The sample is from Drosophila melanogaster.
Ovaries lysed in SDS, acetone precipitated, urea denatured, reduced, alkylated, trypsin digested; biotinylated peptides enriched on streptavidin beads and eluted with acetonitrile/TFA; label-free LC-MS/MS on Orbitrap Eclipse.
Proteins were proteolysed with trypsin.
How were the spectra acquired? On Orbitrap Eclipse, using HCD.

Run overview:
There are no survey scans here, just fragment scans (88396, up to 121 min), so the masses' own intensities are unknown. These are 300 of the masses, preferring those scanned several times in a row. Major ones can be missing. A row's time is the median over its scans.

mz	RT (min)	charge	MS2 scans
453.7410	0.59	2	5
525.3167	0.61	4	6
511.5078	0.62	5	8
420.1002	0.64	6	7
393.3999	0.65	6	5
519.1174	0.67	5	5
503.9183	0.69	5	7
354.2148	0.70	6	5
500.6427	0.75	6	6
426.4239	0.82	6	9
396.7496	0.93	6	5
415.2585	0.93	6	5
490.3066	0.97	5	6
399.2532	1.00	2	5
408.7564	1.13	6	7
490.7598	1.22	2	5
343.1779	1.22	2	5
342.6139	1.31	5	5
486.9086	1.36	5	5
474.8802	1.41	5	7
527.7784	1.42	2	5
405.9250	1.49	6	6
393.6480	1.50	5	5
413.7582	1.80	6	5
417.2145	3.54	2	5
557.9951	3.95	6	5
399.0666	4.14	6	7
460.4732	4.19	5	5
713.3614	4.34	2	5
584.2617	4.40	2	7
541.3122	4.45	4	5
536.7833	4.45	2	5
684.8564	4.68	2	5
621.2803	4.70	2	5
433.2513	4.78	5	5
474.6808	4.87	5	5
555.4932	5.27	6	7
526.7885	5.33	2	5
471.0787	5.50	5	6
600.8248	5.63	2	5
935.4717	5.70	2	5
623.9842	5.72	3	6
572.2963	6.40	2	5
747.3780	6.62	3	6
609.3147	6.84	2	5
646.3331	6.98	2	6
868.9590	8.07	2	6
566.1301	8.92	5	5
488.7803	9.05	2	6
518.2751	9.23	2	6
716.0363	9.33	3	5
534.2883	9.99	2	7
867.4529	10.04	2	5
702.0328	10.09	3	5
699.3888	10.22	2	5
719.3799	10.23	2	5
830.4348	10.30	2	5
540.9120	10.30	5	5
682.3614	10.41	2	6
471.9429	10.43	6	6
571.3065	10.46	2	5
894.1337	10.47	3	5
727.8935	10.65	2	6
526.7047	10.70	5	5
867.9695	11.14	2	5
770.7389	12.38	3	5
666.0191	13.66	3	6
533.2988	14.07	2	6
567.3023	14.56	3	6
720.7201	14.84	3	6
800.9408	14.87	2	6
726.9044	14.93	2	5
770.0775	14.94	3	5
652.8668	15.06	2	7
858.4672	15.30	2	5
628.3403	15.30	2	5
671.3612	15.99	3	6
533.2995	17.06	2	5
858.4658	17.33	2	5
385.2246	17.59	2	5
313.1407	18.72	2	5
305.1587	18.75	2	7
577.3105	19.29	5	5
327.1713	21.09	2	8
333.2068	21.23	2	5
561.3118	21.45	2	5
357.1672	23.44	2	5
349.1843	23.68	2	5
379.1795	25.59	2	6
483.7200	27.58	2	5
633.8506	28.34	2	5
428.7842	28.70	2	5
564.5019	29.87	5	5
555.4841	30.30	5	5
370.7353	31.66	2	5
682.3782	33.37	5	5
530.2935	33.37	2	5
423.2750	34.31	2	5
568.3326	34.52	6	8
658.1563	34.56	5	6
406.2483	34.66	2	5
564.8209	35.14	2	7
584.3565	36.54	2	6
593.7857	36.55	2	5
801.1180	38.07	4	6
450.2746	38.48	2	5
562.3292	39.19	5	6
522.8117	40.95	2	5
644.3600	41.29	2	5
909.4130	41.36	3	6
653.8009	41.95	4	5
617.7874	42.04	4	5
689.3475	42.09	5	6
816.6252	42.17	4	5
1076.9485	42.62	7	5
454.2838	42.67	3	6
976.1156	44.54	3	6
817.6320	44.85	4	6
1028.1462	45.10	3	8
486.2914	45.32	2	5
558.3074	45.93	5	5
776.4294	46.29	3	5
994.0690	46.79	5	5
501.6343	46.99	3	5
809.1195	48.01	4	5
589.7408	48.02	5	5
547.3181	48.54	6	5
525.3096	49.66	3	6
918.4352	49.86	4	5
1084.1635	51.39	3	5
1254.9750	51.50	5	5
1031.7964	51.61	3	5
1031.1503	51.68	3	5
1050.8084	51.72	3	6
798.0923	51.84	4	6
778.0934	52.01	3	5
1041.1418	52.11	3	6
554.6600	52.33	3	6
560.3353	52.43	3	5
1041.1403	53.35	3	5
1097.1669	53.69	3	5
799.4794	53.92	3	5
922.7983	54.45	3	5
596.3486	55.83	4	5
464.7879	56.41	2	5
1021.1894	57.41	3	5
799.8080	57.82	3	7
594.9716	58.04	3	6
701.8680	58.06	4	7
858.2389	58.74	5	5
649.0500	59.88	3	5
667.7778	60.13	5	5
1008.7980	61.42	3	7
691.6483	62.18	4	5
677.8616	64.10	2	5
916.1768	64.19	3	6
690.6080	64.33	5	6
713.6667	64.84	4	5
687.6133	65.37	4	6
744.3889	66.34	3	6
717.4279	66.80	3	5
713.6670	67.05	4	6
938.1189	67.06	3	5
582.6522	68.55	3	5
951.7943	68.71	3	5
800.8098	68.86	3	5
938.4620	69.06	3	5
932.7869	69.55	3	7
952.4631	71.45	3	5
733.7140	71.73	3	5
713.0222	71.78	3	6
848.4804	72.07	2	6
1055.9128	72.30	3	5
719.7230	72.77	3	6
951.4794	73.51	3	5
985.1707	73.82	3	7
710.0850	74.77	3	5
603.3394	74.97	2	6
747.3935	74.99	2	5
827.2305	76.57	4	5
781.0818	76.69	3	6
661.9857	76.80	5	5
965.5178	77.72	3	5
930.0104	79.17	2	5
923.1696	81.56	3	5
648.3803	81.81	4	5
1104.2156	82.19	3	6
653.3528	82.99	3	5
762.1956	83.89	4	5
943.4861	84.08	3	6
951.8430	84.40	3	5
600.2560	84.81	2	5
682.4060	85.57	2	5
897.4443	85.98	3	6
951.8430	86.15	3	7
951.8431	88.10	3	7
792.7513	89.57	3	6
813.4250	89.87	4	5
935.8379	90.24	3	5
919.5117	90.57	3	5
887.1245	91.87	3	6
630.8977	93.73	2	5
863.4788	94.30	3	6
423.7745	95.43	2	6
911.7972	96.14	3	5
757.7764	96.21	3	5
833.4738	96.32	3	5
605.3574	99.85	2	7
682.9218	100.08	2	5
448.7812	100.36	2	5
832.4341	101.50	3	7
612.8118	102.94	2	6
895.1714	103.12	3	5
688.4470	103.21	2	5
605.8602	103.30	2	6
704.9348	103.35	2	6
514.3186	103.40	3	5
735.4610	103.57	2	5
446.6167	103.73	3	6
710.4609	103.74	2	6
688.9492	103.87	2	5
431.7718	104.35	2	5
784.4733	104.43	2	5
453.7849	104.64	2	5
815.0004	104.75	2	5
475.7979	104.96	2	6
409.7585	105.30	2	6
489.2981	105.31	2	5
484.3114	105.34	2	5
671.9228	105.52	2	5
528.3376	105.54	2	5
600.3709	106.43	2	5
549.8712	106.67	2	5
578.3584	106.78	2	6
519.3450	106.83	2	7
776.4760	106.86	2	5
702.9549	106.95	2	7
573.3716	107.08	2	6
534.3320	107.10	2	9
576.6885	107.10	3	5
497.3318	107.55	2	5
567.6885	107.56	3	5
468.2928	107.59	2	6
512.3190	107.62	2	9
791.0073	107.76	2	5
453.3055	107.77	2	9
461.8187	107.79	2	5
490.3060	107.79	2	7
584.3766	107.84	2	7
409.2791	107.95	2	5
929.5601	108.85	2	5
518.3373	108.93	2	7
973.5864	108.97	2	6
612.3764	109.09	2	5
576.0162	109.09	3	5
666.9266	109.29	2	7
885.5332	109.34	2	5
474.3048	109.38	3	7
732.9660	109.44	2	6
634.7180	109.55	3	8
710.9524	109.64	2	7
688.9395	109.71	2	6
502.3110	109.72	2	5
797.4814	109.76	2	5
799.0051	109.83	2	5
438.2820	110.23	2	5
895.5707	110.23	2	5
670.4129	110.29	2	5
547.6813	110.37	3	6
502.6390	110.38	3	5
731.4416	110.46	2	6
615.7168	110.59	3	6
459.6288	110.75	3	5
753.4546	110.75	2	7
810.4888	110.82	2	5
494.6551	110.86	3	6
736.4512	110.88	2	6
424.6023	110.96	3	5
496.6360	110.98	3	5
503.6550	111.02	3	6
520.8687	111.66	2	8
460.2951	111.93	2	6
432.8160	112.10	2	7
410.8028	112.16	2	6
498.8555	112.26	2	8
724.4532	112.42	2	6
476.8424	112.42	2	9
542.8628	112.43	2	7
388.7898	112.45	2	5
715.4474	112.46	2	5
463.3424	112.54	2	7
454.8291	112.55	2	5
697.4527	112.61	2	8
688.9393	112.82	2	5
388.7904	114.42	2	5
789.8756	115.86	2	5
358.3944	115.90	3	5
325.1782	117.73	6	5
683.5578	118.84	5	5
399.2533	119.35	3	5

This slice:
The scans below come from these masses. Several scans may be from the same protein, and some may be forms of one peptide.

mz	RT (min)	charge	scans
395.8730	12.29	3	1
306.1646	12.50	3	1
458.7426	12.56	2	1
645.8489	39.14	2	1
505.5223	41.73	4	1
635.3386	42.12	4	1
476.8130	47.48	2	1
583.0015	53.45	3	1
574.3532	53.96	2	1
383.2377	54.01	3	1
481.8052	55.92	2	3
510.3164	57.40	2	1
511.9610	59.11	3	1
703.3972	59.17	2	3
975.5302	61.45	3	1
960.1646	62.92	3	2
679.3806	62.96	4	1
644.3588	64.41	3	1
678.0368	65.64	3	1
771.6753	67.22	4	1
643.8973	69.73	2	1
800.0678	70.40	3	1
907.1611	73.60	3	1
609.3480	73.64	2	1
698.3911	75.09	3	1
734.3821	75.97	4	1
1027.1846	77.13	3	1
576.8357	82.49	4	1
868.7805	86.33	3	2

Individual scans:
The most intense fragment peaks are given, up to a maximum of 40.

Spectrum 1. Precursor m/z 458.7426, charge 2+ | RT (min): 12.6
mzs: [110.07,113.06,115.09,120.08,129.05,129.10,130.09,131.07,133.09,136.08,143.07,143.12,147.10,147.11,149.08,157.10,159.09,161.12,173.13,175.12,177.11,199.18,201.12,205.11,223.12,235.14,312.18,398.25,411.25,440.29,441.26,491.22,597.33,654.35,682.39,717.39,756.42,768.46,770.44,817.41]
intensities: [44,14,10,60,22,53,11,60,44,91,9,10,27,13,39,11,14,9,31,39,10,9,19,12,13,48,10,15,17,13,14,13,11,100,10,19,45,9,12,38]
Interpretation: VYGWVHR 99%
Marked peaks: imm(H) = 110.07; imm(Y) = 136.08; imm(W) = 159.09; y1 = 175.12; a2 = 235.14; y2 = 312.18; y3 = 411.25; y4 = 597.33; y5 = 654.35; y6 = 817.41

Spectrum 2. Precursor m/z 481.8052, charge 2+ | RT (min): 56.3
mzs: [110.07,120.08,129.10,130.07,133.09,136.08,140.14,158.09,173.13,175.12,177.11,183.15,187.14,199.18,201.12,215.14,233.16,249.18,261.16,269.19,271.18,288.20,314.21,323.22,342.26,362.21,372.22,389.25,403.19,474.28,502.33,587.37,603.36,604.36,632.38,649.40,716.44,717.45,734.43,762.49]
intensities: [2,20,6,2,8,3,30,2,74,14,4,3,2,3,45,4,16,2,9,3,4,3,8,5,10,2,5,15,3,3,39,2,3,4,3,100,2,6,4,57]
Interpretation: SLIFITLR 99%
Marked peaks: imm(F) = 120.08; y1-NH3 = 158.09; a2 = 173.13; y1 = 175.12; int(IT-CO) = 187.14; b2 = 201.12; int(IT) = 215.14; int(IF-CO) = 233.16; int(IF) = 261.16; y2-NH3 = 271.18; y2 = 288.20; b3 = 314.21; int(FIT) = 362.21; y3-NH3 = 372.22; y3 = 389.25; y4 = 502.33; y5-NH3 = 632.38; y5 = 649.40; y6 = 762.49

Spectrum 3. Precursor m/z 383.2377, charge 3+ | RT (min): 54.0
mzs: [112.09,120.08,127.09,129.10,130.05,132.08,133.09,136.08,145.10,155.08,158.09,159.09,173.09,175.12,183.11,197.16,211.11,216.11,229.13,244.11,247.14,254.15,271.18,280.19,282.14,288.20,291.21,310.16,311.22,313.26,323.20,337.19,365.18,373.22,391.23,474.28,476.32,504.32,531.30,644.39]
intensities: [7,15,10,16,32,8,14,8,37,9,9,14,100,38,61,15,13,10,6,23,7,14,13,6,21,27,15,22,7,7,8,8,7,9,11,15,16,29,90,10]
Interpretation: KVYLLGWLR 99%
Marked peaks: imm(R-NH3) = 112.09; imm(Y) = 136.08; y1-NH3 = 158.09; imm(W) = 159.09; y1 = 175.12; y3-NH3++ = 229.13; y2-NH3 = 271.18; y2 = 288.20; b3-H2O = 373.22; b3 = 391.23; y3 = 474.28; a4 = 476.32; b4 = 504.32; y4 = 531.30; y5 = 644.39

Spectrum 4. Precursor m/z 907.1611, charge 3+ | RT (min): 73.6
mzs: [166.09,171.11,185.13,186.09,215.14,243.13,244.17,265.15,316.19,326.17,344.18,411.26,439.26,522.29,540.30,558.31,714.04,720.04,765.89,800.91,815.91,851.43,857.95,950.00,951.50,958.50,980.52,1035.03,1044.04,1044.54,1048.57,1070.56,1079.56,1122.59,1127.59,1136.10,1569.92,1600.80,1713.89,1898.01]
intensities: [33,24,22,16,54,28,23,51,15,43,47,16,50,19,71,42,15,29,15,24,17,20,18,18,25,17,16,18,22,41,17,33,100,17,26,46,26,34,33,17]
Interpretation: ELTITPQDKNFSKVNSVGQALLAVF 90%
Marked peaks: y1 = 166.09; int(AV) = 171.11; int(AL) = 185.13; int(GQ) = 186.09; a2 = 215.14; b2 = 243.13; y2 = 265.15; a3 = 316.19; b3-H2O = 326.17; b3 = 344.18; b4-H2O = 439.26; b5-H2O = 540.30; b5 = 558.31; b17++ = 951.50; b19-H2O++ = 1035.03; b19++ = 1044.04; b19++ isotope = 1044.54; b20-H2O++ = 1070.56; b20++ = 1079.56; b21-NH3++ = 1127.59; b21++ = 1136.10

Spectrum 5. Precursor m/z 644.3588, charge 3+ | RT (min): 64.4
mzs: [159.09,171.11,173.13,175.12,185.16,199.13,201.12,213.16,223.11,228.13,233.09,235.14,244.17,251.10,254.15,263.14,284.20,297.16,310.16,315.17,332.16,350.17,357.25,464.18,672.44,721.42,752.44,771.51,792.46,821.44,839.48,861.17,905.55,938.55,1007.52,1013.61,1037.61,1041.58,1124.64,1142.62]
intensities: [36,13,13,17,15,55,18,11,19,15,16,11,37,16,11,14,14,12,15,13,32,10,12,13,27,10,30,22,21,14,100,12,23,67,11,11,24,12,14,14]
Interpretation: LNSLVYVTGFTLEHIPK 90%
Marked peaks: b2 = 228.13; y2 = 244.17; b3-H2O = 297.16; b3 = 315.17; y3 = 357.25; y9 = 1041.58; y10 = 1142.62

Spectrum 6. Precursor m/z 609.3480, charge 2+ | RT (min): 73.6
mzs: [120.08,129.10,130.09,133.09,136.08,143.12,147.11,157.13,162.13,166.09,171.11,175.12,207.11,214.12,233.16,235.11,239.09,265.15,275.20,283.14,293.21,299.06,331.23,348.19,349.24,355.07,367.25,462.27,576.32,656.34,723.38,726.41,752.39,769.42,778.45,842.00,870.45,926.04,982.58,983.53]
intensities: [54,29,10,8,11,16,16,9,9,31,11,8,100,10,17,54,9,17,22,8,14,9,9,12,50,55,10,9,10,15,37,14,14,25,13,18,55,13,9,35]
Interpretation: VNSVGQALLAVF 90%
Marked peaks: imm(F) = 120.08; y1 = 166.09; b2 = 214.12; y2 = 265.15; b3-H2O = 283.14; b7 = 656.34; b8-NH3 = 752.39; b8 = 769.42
Probably co-isolated: SFLFFNLAMK/2 at m/z 609.32, with y1 = 147.11; b2 = 235.11; b3 = 348.19; y4 = 462.27; y5 = 576.32; y6 = 723.38; y7 = 870.45; y8 = 983.53

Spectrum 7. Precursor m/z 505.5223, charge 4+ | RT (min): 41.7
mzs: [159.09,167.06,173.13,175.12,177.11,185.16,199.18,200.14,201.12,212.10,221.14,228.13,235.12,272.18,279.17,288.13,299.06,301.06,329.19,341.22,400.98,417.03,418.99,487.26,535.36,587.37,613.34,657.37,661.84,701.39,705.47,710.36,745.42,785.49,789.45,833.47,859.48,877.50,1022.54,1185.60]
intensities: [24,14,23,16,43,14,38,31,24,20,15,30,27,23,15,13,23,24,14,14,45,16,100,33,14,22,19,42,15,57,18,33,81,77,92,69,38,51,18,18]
Interpretation: VTWIVPHYYPFKPQSR at M+1 99%
Marked peaks: imm(W) = 159.09; a2 = 173.13; y1 = 175.12; b2 = 201.12; y4 = 487.26; y10++ = 661.84; y11++ = 710.36; b7 = 833.47; y7 = 859.48; y8 = 1022.54; y9 = 1185.60

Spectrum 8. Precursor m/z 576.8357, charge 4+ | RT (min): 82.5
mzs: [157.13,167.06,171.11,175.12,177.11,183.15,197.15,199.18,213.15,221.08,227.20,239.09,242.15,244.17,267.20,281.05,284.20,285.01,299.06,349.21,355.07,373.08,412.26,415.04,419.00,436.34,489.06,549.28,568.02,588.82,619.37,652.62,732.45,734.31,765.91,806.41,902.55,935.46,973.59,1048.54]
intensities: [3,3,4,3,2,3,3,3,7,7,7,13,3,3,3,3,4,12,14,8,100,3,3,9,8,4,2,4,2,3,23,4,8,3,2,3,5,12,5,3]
Interpretation: GAHLSTPAAELLGIAGLLPIHPR 90%
Marked peaks: y1 = 175.12; int(GIA) = 242.15; int(LLG) = 284.20; b6-H2O = 549.28; y5 = 619.37; y6 = 732.45; b9 = 806.41; y8 = 902.55; b10 = 935.46; y9 = 973.59; b11 = 1048.54

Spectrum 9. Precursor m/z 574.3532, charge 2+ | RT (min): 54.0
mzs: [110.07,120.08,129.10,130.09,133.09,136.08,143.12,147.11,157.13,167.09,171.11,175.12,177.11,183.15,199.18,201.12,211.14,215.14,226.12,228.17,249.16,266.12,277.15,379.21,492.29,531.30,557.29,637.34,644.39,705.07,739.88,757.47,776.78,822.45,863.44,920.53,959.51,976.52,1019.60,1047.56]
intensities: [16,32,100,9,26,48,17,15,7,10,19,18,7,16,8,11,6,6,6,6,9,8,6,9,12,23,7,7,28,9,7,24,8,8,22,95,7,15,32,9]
Same neutral mass as scan 3, at another charge and at about the same time. Recurring here: that scan's y1, y4 and y5.
Interpretation: KVYLLGWLR 99%
Marked peaks: imm(Y) = 136.08; y1 = 175.12; b2-NH3 = 211.14; b2 = 228.17; y4 = 531.30; y5 = 644.39; y6 = 757.47; y7 = 920.53; y8 = 1019.60

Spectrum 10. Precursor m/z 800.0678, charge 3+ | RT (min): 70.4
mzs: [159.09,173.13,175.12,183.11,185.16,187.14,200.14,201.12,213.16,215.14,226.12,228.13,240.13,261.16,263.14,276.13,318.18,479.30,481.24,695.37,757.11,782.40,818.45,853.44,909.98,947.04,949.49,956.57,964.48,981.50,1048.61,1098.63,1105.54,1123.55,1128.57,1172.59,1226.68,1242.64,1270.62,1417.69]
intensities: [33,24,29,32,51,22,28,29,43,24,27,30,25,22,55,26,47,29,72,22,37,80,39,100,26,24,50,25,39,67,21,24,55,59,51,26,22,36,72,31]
Interpretation: ATTFRQIMSSFFQASTIYGNK 99%
Marked peaks: int(TI-CO) = 187.14; int(TI) = 215.14; y2 = 261.16; int(FQ) = 276.13; y3 = 318.18; y4 = 481.24; y6 = 695.37; y7 = 782.40; b7 = 818.45; y8 = 853.44; b8 = 949.49; y9-NH3 = 964.48; y9 = 981.50; b10-H2O = 1105.54; b10 = 1123.55; y10 = 1128.57; b11 = 1270.62; b12 = 1417.69

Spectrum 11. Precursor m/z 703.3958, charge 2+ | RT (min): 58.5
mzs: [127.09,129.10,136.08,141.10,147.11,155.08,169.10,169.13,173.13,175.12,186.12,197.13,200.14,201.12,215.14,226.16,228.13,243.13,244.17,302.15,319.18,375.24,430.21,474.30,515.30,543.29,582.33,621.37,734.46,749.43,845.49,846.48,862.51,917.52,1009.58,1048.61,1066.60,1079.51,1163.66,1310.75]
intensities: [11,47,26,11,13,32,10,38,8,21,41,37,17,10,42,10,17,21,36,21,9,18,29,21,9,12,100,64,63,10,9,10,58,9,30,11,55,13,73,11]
Interpretation: IEPGFQLFVTVR 99%
Marked peaks: int(PG-CO) = 127.09; int(PG) = 155.08; int(VT-CO) = 173.13; y1 = 175.12; int(VT) = 201.12; a2 = 215.14; b2 = 243.13; int(PGF) = 302.15; y3 = 375.24; int(PGFQ) = 430.21; y4 = 474.30; int(PGFQL) = 543.29; y10++ = 582.33; y5 = 621.37; y6 = 734.46; y7-NH3 = 845.49; y7 = 862.51; y8 = 1009.58; y9 = 1066.60; y10 = 1163.66

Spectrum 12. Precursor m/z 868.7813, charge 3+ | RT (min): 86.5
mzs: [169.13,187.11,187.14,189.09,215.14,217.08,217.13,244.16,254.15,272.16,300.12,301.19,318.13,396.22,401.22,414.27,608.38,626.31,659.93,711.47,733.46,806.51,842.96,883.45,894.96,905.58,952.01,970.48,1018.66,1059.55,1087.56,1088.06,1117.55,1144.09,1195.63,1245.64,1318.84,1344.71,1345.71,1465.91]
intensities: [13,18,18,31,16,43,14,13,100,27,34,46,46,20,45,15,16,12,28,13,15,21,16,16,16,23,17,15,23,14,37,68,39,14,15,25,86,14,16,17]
Interpretation: SETLGTNLAEMIVKFSSGISYSAAK 90%
Marked peaks: a2 = 189.09; b2 = 217.08; y3-NH3 = 272.16; b3-H2O = 300.12; b3 = 318.13; y6 = 626.31; y9 = 883.45; y17++ = 894.96; y10 = 970.48; y21++ = 1087.56; y21++ isotope = 1088.06; y11 = 1117.55; y22++ = 1144.09; y12 = 1245.64; y13 = 1344.71; y13 isotope = 1345.71

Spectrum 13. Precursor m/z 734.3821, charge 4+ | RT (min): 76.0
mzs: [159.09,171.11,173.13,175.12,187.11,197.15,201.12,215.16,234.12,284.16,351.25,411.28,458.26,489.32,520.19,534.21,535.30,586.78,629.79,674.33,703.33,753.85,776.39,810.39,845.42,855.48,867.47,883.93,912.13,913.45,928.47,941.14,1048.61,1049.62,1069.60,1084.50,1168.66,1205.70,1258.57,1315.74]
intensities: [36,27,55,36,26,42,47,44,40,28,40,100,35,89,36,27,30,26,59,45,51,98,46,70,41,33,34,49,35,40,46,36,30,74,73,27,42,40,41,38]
Interpretation: LSTVANRIVDVFLTFSSGNHTSADNLR 99%
Marked peaks: int(VA) = 171.11; a2 = 173.13; y1 = 175.12; b2 = 201.12; b3-H2O = 284.16; b10++ = 535.30; y12++ = 629.79; y13++ = 703.33; y14++ = 753.85; y7 = 776.39; y15++ = 810.39; y23+++ = 845.42; y16++ = 883.93; y25+++ = 912.13; y8 = 913.45; y26+++ = 941.14; b10 = 1069.60; y10 = 1084.50; b11 = 1168.66; y12 = 1258.57; b12 = 1315.74

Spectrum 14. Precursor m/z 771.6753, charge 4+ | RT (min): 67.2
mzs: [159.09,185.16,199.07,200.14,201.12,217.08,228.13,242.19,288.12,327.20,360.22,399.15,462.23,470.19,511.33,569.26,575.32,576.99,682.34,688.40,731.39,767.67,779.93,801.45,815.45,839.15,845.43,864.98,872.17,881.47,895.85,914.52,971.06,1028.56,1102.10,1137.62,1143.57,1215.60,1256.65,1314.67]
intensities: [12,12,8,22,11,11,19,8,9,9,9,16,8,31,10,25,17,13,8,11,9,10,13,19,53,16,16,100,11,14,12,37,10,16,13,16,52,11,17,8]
Interpretation: [Gln->pyro-Glu]-QASEAVLKAFDLVVATRKSQINEEIGGVK 99%
Marked peaks: int(SE-H2O) = 199.07; int(KA) = 200.14; int(SE) = 217.08; int(IN) = 228.13; int(LK) = 242.19; int(ASE) = 288.12; int(IGGV) = 327.20; y4 = 360.22; b4 = 399.15; int(KAFD) = 462.23; b5 = 470.19; b6 = 569.26; y16+++ = 576.99; b7 = 682.34; y7 = 731.39; y14++ = 779.93; y22+++ = 801.45; y15++ = 815.45; y23+++ = 839.15; y8 = 845.43; y16++ = 864.98; y24+++ = 872.17; b9 = 881.47; y25+++ = 895.85; y17++ = 914.52; y18++ = 971.06; p+++ = 1028.56; y20++ = 1102.10; y21++ = 1137.62; b11 = 1143.57; b12 = 1256.65

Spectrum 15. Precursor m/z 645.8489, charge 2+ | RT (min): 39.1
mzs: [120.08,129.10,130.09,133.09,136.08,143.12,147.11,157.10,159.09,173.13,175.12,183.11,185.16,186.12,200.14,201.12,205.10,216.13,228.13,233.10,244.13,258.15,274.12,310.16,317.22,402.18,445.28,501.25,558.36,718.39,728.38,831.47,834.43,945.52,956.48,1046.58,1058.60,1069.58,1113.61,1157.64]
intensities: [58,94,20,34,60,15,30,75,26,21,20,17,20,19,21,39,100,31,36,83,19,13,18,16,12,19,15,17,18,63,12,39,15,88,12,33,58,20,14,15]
Interpretation: TMINIC[Carbamidomethyl]LQVAK 99%
Marked peaks: y1-H2O = 129.10; y1-NH3 = 130.09; y1 = 147.11; y2-H2O = 200.14; y2-NH3 = 201.12; a2 = 205.10; int(IN) = 228.13; b2 = 233.10; int(IC[Carbamidomethyl]) = 274.12; y3 = 317.22; int(C[Carbamidomethyl]LQ) = 402.18; y4 = 445.28; int(INIC[Carbamidomethyl]) = 501.25; y5 = 558.36; y6 = 718.39; y7 = 831.47; y8 = 945.52; y9 = 1058.60

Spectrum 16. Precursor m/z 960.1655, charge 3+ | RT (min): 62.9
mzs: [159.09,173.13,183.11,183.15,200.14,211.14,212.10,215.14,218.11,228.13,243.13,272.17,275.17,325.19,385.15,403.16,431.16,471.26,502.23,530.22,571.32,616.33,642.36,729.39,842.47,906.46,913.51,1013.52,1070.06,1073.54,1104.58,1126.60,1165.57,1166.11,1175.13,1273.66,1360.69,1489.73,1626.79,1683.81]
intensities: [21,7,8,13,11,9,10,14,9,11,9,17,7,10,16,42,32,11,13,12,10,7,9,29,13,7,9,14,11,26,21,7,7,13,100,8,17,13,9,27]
Interpretation: [Gln->pyro-Glu]-QDGFVPLLTLKGHESTVC[Carbamidomethyl]ALSAGLEPR 99%
Marked peaks: int(PL-CO) = 183.15; int(PL) = 211.14; int(LT) = 215.14; int(LE) = 243.13; y2 = 272.17; a4 = 403.16; b4 = 431.16; a5 = 502.23; b5 = 530.22; y5 = 571.32; y6 = 642.36; y7 = 729.39; y8 = 842.47; y17++ = 906.46; y9 = 913.51; y19++ = 1013.52; y20++ = 1070.06; y10 = 1073.54; y21++ = 1126.60; y22++ = 1175.13; y12 = 1273.66; y13 = 1360.69; y14 = 1489.73; y15 = 1626.79; y16 = 1683.81

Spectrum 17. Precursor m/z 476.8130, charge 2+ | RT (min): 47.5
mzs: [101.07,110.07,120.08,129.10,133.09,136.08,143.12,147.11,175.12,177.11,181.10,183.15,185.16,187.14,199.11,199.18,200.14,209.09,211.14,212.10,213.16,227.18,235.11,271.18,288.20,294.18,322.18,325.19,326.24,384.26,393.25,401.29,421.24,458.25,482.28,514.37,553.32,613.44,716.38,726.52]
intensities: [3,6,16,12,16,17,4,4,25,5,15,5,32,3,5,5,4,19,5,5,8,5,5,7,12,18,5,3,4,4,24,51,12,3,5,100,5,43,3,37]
Interpretation: EPLVILIR 99%
Marked peaks: y1 = 175.12; int(PL-CO) = 183.15; int(LV-CO) = 185.16; a2 = 199.11; int(IL-CO) = 199.18; b2-H2O = 209.09; int(PL) = 211.14; int(LV) = 213.16; int(IL) = 227.18; y2-NH3 = 271.18; y2 = 288.20; b3-H2O = 322.18; int(LVI) = 326.24; y3-NH3 = 384.26; y3 = 401.29; b4-H2O = 421.24; y4 = 514.37; y5 = 613.44; y6 = 726.52

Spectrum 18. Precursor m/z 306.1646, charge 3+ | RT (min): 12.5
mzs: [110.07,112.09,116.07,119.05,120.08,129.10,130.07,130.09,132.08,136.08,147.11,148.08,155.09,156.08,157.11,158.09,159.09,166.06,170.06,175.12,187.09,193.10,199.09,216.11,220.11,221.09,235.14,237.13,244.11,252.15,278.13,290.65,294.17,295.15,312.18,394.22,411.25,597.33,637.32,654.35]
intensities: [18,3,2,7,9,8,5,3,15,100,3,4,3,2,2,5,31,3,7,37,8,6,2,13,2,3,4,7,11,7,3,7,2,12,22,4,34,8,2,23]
The same neutral mass as scan 1, at another charge and at about the same time. The peaks in common include scan 1's y1, y2, y3, y4 and y5.
Interpretation: VYGWVHR 99%
Marked peaks: imm(H) = 110.07; imm(R-NH3) = 112.09; imm(Y) = 136.08; y1-H2O = 157.11; y1-NH3 = 158.09; imm(W) = 159.09; y1 = 175.12; int(YG-CO) = 193.10; int(GW-CO) = 216.11; int(YG) = 221.09; a2 = 235.14; int(VH) = 237.13; int(GW) = 244.11; y4-NH3++ = 290.65; y2-H2O = 294.17; y2-NH3 = 295.15; y2 = 312.18; y3-NH3 = 394.22; y3 = 411.25; y4 = 597.33; y5-NH3 = 637.32; y5 = 654.35

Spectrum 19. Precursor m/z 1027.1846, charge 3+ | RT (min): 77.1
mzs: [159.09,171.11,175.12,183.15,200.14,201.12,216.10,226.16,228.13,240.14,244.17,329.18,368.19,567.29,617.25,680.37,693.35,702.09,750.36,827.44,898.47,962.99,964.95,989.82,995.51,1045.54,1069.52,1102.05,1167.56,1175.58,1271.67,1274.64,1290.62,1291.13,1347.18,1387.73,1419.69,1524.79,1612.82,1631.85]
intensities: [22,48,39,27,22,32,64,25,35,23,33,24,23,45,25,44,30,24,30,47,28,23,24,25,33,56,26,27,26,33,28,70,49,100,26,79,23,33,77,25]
Interpretation: GLSQLTEFNNYSISHLTQFAFLSAAYR at M+1 99%
Marked peaks: b2 = 171.11; y1 = 175.12; int(LS) = 201.12; int(SQ) = 216.10; b3-H2O = 240.14; int(LSQ) = 329.18; b4-H2O = 368.19; y5 = 567.29; y6 = 680.37; y7 = 827.44; y8 = 898.47; y9 = 1045.54; y19++ = 1102.05; y20++ = 1175.58; y11 = 1274.64; y22++ = 1290.62; b23-H2O++ = 1291.13; y23++ = 1347.18; y12 = 1387.73; y13 = 1524.79

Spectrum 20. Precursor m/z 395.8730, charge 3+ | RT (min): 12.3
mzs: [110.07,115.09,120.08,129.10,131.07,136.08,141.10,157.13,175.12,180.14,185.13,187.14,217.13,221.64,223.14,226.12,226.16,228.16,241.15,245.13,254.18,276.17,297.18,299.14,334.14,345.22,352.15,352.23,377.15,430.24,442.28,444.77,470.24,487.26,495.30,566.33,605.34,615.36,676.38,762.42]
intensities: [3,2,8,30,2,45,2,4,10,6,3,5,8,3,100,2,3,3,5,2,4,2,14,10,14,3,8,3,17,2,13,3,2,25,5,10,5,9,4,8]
Interpretation: YYPFKPQSR 99%
Marked peaks: imm(F) = 120.08; imm(Y) = 136.08; y1 = 175.12; a2 = 299.14; y7++ = 430.24; y4-NH3 = 470.24; y4 = 487.26; y5 = 615.36; y6 = 762.42

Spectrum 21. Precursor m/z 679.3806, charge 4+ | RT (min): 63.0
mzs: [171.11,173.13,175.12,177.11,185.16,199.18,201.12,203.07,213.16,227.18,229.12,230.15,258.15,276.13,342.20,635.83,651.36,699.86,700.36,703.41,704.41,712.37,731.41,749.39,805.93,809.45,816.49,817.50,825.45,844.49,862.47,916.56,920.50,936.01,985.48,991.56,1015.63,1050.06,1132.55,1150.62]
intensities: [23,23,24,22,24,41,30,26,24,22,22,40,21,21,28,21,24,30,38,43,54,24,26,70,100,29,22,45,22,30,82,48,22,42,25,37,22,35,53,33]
Interpretation: IKGFAVDLFLLVQQQREHLSGSTK 90%
Marked peaks: y2-H2O = 230.15; int(LSG) = 258.15; int(GFA) = 276.13; y11++ = 635.83; y12++ = 699.86; y12++ isotope = 700.36; b7 = 731.41; y13++ = 749.39; y14++ = 805.93; a8 = 816.49; b8 = 844.49; y15++ = 862.47; y16++ = 936.01; b9 = 991.56; y18++ = 1050.06

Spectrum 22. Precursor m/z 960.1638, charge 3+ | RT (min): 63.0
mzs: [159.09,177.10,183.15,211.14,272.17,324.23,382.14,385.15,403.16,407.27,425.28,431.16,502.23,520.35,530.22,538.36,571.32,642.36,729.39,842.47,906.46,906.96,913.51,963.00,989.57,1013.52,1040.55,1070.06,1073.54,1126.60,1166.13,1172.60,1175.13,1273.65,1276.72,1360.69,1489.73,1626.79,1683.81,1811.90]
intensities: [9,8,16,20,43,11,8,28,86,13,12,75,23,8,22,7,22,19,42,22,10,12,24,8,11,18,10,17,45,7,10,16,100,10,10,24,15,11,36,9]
Same precursor as scan 16 and at about the same time. Recurring here: that scan's y14, y15, y16, y17++, y19++, y20++, y21++ and y22++.
Interpretation: [Gln->pyro-Glu]-QDGFVPLLTLKGHESTVC[Carbamidomethyl]ALSAGLEPR 99%
Marked peaks: int(PL-CO) = 183.15; int(PL) = 211.14; y2 = 272.17; int(PLL) = 324.23; a4 = 403.16; int(PLLT) = 425.28; b4 = 431.16; a5 = 502.23; b5 = 530.22; int(PLLTL) = 538.36; y5 = 571.32; y6 = 642.36; y7 = 729.39; y8 = 842.47; y17++ = 906.46; y17++ isotope = 906.96; y9 = 913.51; y18++ = 963.00; y19++ = 1013.52; y20++ = 1070.06; y10 = 1073.54; y21++ = 1126.60; y22-H2O++ = 1166.13; y11 = 1172.60; y22++ = 1175.13; y12 = 1273.65; y13 = 1360.69; y14 = 1489.73; y15 = 1626.79; y16 = 1683.81; y17 = 1811.90

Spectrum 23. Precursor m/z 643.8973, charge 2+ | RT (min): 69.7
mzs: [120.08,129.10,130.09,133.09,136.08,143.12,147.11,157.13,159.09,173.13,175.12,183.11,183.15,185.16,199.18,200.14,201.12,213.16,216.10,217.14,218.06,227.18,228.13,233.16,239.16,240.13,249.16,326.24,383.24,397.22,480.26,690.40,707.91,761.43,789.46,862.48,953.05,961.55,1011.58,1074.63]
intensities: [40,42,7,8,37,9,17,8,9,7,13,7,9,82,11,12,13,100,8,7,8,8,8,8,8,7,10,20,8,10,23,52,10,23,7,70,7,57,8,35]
Interpretation: VLIVTAPLWFK 99%
Marked peaks: imm(F) = 120.08; y1-H2O = 129.10; y1-NH3 = 130.09; y1 = 147.11; imm(W) = 159.09; int(VT-CO) = 173.13; int(VT-H2O) = 183.11; a2 = 185.16; int(LI-CO) = 199.18; int(VT) = 201.12; b2 = 213.16; int(LI) = 227.18; b3 = 326.24; int(PLW) = 397.22; y3 = 480.26; y5 = 690.40; y6 = 761.43; y7 = 862.48; y8 = 961.55; y9 = 1074.63

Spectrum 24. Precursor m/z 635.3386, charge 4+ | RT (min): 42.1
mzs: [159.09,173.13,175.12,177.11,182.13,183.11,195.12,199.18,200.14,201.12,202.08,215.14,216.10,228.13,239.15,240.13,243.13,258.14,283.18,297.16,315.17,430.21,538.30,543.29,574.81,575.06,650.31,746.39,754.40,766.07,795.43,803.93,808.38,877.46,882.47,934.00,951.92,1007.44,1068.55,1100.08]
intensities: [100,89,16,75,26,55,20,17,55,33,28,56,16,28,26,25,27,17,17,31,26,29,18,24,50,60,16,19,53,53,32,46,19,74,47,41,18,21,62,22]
Interpretation: IEPGFQLFVTVRTNKSASNSSQK 90%
Marked peaks: a2 = 215.14; b2 = 243.13; y2-NH3 = 258.14; int(PGFQ) = 430.21; int(PGFQL) = 543.29; y21++++ = 574.81; y21++++ isotope = 575.06; y6 = 650.31; y14++ = 754.40; y21+++ = 766.07; y15++ = 803.93; y8 = 808.38; y16++ = 877.46; y17++ = 934.00; y20++ = 1100.08

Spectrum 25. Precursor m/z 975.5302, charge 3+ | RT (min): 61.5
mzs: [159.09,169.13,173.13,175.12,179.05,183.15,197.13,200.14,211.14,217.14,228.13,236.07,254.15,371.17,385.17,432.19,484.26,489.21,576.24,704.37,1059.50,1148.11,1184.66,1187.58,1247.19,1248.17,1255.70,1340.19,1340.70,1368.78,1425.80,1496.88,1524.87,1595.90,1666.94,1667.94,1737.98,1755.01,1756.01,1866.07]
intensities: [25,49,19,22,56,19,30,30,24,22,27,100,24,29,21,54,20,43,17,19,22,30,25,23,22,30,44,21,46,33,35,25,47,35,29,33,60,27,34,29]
Interpretation: VDSTVVNLRSIALGVAAAKPIC[Carbamidomethyl]LSGPVGC[Carbamidomethyl] 99%
Marked peaks: int(PV-CO) = 169.13; y1 = 179.05; int(PI-CO) = 183.15; int(PV) = 197.13; int(AK) = 200.14; int(PI) = 211.14; int(NL) = 228.13; y2 = 236.07; int(GPV) = 254.15; int(PIC[Carbamidomethyl]) = 371.17; b4-H2O = 385.17; y4 = 432.19; int(PIC[Carbamidomethyl]L) = 484.26; y5 = 489.21; y6 = 576.24; y10 = 1059.50; b11 = 1184.66; y11 = 1187.58; b25++ = 1247.19; b12 = 1255.70; b13 = 1368.78; b14 = 1425.80; a15 = 1496.88; b15 = 1524.87; b16 = 1595.90; b17 = 1666.94; b17 isotope = 1667.94; b18 = 1737.98; b19 = 1866.07

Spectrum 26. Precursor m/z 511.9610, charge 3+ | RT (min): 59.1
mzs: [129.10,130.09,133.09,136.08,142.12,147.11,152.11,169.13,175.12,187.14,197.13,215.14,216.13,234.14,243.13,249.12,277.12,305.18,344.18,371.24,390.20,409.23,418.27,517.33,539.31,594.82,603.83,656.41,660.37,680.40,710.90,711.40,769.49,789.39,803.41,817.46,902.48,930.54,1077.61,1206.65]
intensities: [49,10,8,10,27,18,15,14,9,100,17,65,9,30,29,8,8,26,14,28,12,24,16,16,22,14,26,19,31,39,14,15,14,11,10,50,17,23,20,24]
Interpretation: LTIEFLHYVIASK 99%
Marked peaks: y1-H2O = 129.10; y1-NH3 = 130.09; imm(Y) = 136.08; y1 = 147.11; a2 = 187.14; b2-H2O = 197.13; b2 = 215.14; y2-H2O = 216.13; y2 = 234.14; int(IE) = 243.13; int(EF-CO) = 249.12; int(EF) = 277.12; y3 = 305.18; int(TIE) = 344.18; int(IEF) = 390.20; y7++ = 409.23; y4 = 418.27; y5 = 517.33; y9++ = 539.31; y10-H2O++ = 594.82; y10++ = 603.83; y11++ = 660.37; y6 = 680.40; y12++ = 710.90; y12++ isotope = 711.40; y7 = 817.46; y8 = 930.54; y9 = 1077.61; y10 = 1206.65

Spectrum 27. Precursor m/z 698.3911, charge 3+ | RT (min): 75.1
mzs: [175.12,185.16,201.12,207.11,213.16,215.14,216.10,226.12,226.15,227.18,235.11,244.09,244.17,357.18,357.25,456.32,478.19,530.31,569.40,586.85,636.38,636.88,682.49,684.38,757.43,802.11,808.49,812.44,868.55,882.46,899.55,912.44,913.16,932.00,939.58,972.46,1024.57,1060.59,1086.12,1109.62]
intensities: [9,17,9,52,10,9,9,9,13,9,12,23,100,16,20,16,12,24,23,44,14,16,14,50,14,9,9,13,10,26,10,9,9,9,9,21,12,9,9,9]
Interpretation: GPALSGVILSLIC[Carbamidomethyl]QPNGQLR 90%
Marked peaks: y1 = 175.12; b3 = 226.12; y6 = 684.38; b9 = 808.49; y7 = 812.44; y8 = 972.46

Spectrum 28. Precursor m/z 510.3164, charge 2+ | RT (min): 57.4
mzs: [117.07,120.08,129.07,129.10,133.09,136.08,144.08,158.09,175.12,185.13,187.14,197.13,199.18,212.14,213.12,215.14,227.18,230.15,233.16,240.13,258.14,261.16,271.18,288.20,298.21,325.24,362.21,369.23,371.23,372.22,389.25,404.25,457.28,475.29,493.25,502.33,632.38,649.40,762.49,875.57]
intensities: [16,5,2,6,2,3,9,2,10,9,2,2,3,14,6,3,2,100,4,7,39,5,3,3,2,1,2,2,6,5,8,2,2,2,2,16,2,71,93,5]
Relative to scan 2, the neutral mass is about 57.02 Da heavier. Shared peaks include scan 2's y1, y2, y3, y4, y5 and y6. Shifted by that mass: that scan's b2 to 258.14, b3 to 371.23.
Interpretation: [Carbamidomethyl]-SLIFITLR 85%
Marked peaks: a1 = 117.07; imm(F) = 120.08; y1-NH3 = 158.09; y1 = 175.12; int(IT-CO) = 187.14; int(IT-H2O) = 197.13; int(LI-CO) = 199.18; int(IT) = 215.14; int(LI) = 227.18; a2 = 230.15; int(IF-CO) = 233.16; b2-H2O = 240.13; b2 = 258.14; int(IF) = 261.16; y2-NH3 = 271.18; y2 = 288.20; int(FIT) = 362.21; b3 = 371.23; y3-NH3 = 372.22; y3 = 389.25; int(IFIT) = 475.29; y4 = 502.33; y5-NH3 = 632.38; y5 = 649.40; y6 = 762.49; y7 = 875.57

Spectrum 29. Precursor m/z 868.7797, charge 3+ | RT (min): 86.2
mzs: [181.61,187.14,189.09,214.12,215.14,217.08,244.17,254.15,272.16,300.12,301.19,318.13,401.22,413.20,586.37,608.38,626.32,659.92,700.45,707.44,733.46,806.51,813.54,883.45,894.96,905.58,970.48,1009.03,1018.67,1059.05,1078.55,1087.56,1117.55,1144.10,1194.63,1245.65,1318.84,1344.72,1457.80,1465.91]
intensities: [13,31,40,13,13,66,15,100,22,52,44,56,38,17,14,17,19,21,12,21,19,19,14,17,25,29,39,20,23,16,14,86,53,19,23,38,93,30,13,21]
Same precursor as scan 12 and at about the same time. Shared peaks include scan 12's y9, y10, y11, y12, y13, y17++, y21++ and y22++.
Interpretation: SETLGTNLAEMIVKFSSGISYSAAK 99%
Marked peaks: int(TL-CO) = 187.14; a2 = 189.09; int(TL) = 215.14; b2 = 217.08; y3-NH3 = 272.16; b3-H2O = 300.12; b3 = 318.13; b4-H2O = 413.20; y6 = 626.32; y9 = 883.45; y17++ = 894.96; y10 = 970.48; y20++ = 1059.05; y21-H2O++ = 1078.55; y21++ = 1087.56; y11 = 1117.55; y22++ = 1144.10; y23++ = 1194.63; y12 = 1245.65; y13 = 1344.72; y14 = 1457.80

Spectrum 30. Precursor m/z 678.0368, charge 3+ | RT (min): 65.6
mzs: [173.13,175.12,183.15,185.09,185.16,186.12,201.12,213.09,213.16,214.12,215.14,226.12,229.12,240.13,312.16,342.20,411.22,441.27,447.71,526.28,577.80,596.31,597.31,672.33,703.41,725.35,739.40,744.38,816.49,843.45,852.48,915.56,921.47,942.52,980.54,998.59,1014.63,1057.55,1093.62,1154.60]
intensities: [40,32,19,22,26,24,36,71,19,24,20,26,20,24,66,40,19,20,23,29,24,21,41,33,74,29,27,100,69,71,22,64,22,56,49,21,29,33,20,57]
Interpretation: PADQLAELTLGAIFTSEKK 90%
Marked peaks: b6 = 596.31; b7 = 725.35; y6 = 739.40; y7 = 852.48; b9-H2O = 921.47; y9 = 980.54; y10 = 1093.62

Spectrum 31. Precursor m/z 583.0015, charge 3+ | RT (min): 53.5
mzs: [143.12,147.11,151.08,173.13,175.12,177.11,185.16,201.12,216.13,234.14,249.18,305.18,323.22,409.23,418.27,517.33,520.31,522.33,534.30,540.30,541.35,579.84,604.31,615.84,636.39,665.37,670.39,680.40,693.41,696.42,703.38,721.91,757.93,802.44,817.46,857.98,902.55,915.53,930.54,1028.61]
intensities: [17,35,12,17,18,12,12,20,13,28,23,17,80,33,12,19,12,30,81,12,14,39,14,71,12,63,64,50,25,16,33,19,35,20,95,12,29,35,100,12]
Interpretation: [Carbamidomethyl]-RLTIEFLHYVIASK 45%
Marked peaks: y1 = 147.11; y4-NH3++ = 201.12; y2-H2O = 216.13; y2 = 234.14; y3 = 305.18; b6++ = 409.23; y4 = 418.27; y5 = 517.33; b8++ = 534.30; b4 = 541.35; b9++ = 615.84; b10++ = 665.37; b5 = 670.39; y6 = 680.40; b11++ = 721.91; b6 = 817.46; a7 = 902.55; b7 = 930.54

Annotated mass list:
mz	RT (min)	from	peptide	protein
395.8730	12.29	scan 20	YYPFKPQSR	CG4364
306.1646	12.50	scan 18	VYGWVHR	AsnRS
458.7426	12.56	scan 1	VYGWVHR	AsnRS
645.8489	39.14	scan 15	TMINIC[Carbamidomethyl]LQVAK	Midasin (A8DYB0)
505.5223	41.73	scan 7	VTWIVPHYYPFKPQSR at M+1	CG4364
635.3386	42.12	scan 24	IEPGFQLFVTVRTNKSASNSSQK	Midasin (A8DYB0)
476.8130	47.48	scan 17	EPLVILIR	CG4364
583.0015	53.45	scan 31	[Carbamidomethyl]-RLTIEFLHYVIASK (only a guess)	CG4364, if the peptide is right
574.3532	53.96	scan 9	KVYLLGWLR	Rbf
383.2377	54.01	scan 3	KVYLLGWLR	Rbf
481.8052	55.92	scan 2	SLIFITLR	AsnRS
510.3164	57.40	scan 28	[Carbamidomethyl]-SLIFITLR	AsnRS
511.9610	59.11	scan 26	LTIEFLHYVIASK	CG4364
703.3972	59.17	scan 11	IEPGFQLFVTVR	Midasin (A8DYB0)
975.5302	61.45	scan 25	VDSTVVNLRSIALGVAAAKPIC[Carbamidomethyl]LSGPVGC[Carbamidomethyl]	Midasin (A8DYB0)
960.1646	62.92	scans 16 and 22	[Gln->pyro-Glu]-QDGFVPLLTLKGHESTVC[Carbamidomethyl]ALSAGLEPR	Plap
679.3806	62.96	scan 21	IKGFAVDLFLLVQQQREHLSGSTK	Midasin (A8DYB0)
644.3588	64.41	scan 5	LNSLVYVTGFTLEHIPK	koi
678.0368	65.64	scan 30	PADQLAELTLGAIFTSEKK	AsnRS
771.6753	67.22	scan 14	[Gln->pyro-Glu]-QASEAVLKAFDLVVATRKSQINEEIGGVK	Plap
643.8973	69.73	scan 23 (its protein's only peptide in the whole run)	VLIVTAPLWFK	Ptpmeg2 (rests on one peptide)
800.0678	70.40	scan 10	ATTFRQIMSSFFQASTIYGNK	Rbf
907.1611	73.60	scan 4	ELTITPQDKNFSKVNSVGQALLAVF	Plap
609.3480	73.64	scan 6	VNSVGQALLAVF	Plap
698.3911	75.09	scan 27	GPALSGVILSLIC[Carbamidomethyl]QPNGQLR	Midasin (A8DYB0)
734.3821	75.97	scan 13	LSTVANRIVDVFLTFSSGNHTSADNLR	Midasin (A8DYB0)
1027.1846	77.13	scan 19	GLSQLTEFNNYSISHLTQFAFLSAAYR at M+1	Midasin (A8DYB0)
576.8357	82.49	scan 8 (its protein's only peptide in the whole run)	GAHLSTPAAELLGIAGLLPIHPR	mRpS16 (rests on one peptide)
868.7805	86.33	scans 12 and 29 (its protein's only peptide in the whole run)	SETLGTNLAEMIVKFSSGISYSAAK	mRpL1 (rests on one peptide)

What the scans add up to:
- Scans 1, 2, 18, 28 and 30: 3 peptides of Asparagine--tRNA ligase, cytoplasmic (AsnRS, Q9V434). These scans cover residues 2-20, 140-146 and 153-160 of its 558 residues.
- Scans 3, 9 and 10: 2 peptides of Retinoblastoma family protein (Rbf, Q24472). These scans cover residues 277-297 and 588-596 of its 845 residues.
- Scans 4, 6, 14, 16 and 22: 4 peptides of Phospholipase A2 activating protein homolog (Plap, Q9GUB1). These scans cover residues 95-121, 311-339 and 763-787 of its 787 residues.
- Scans 7, 17, 20 and 26: 4 peptides of Pescadillo homolog (CG4364, Q9VL96). These scans cover residues 162-174, 197-212 and 340-347 of its 627 residues. Scan 31 may belong here too.
- Scans 11, 13, 15, 19, 21, 24, 25 and 27: 8 peptides of Midasin (Dmel\CG13185, A8DYB0). These scans cover residues 296-324, 479-501, 535-561, 842-852, 2463-2489, 3139-3158 and 4245-4268 of its 5526 residues.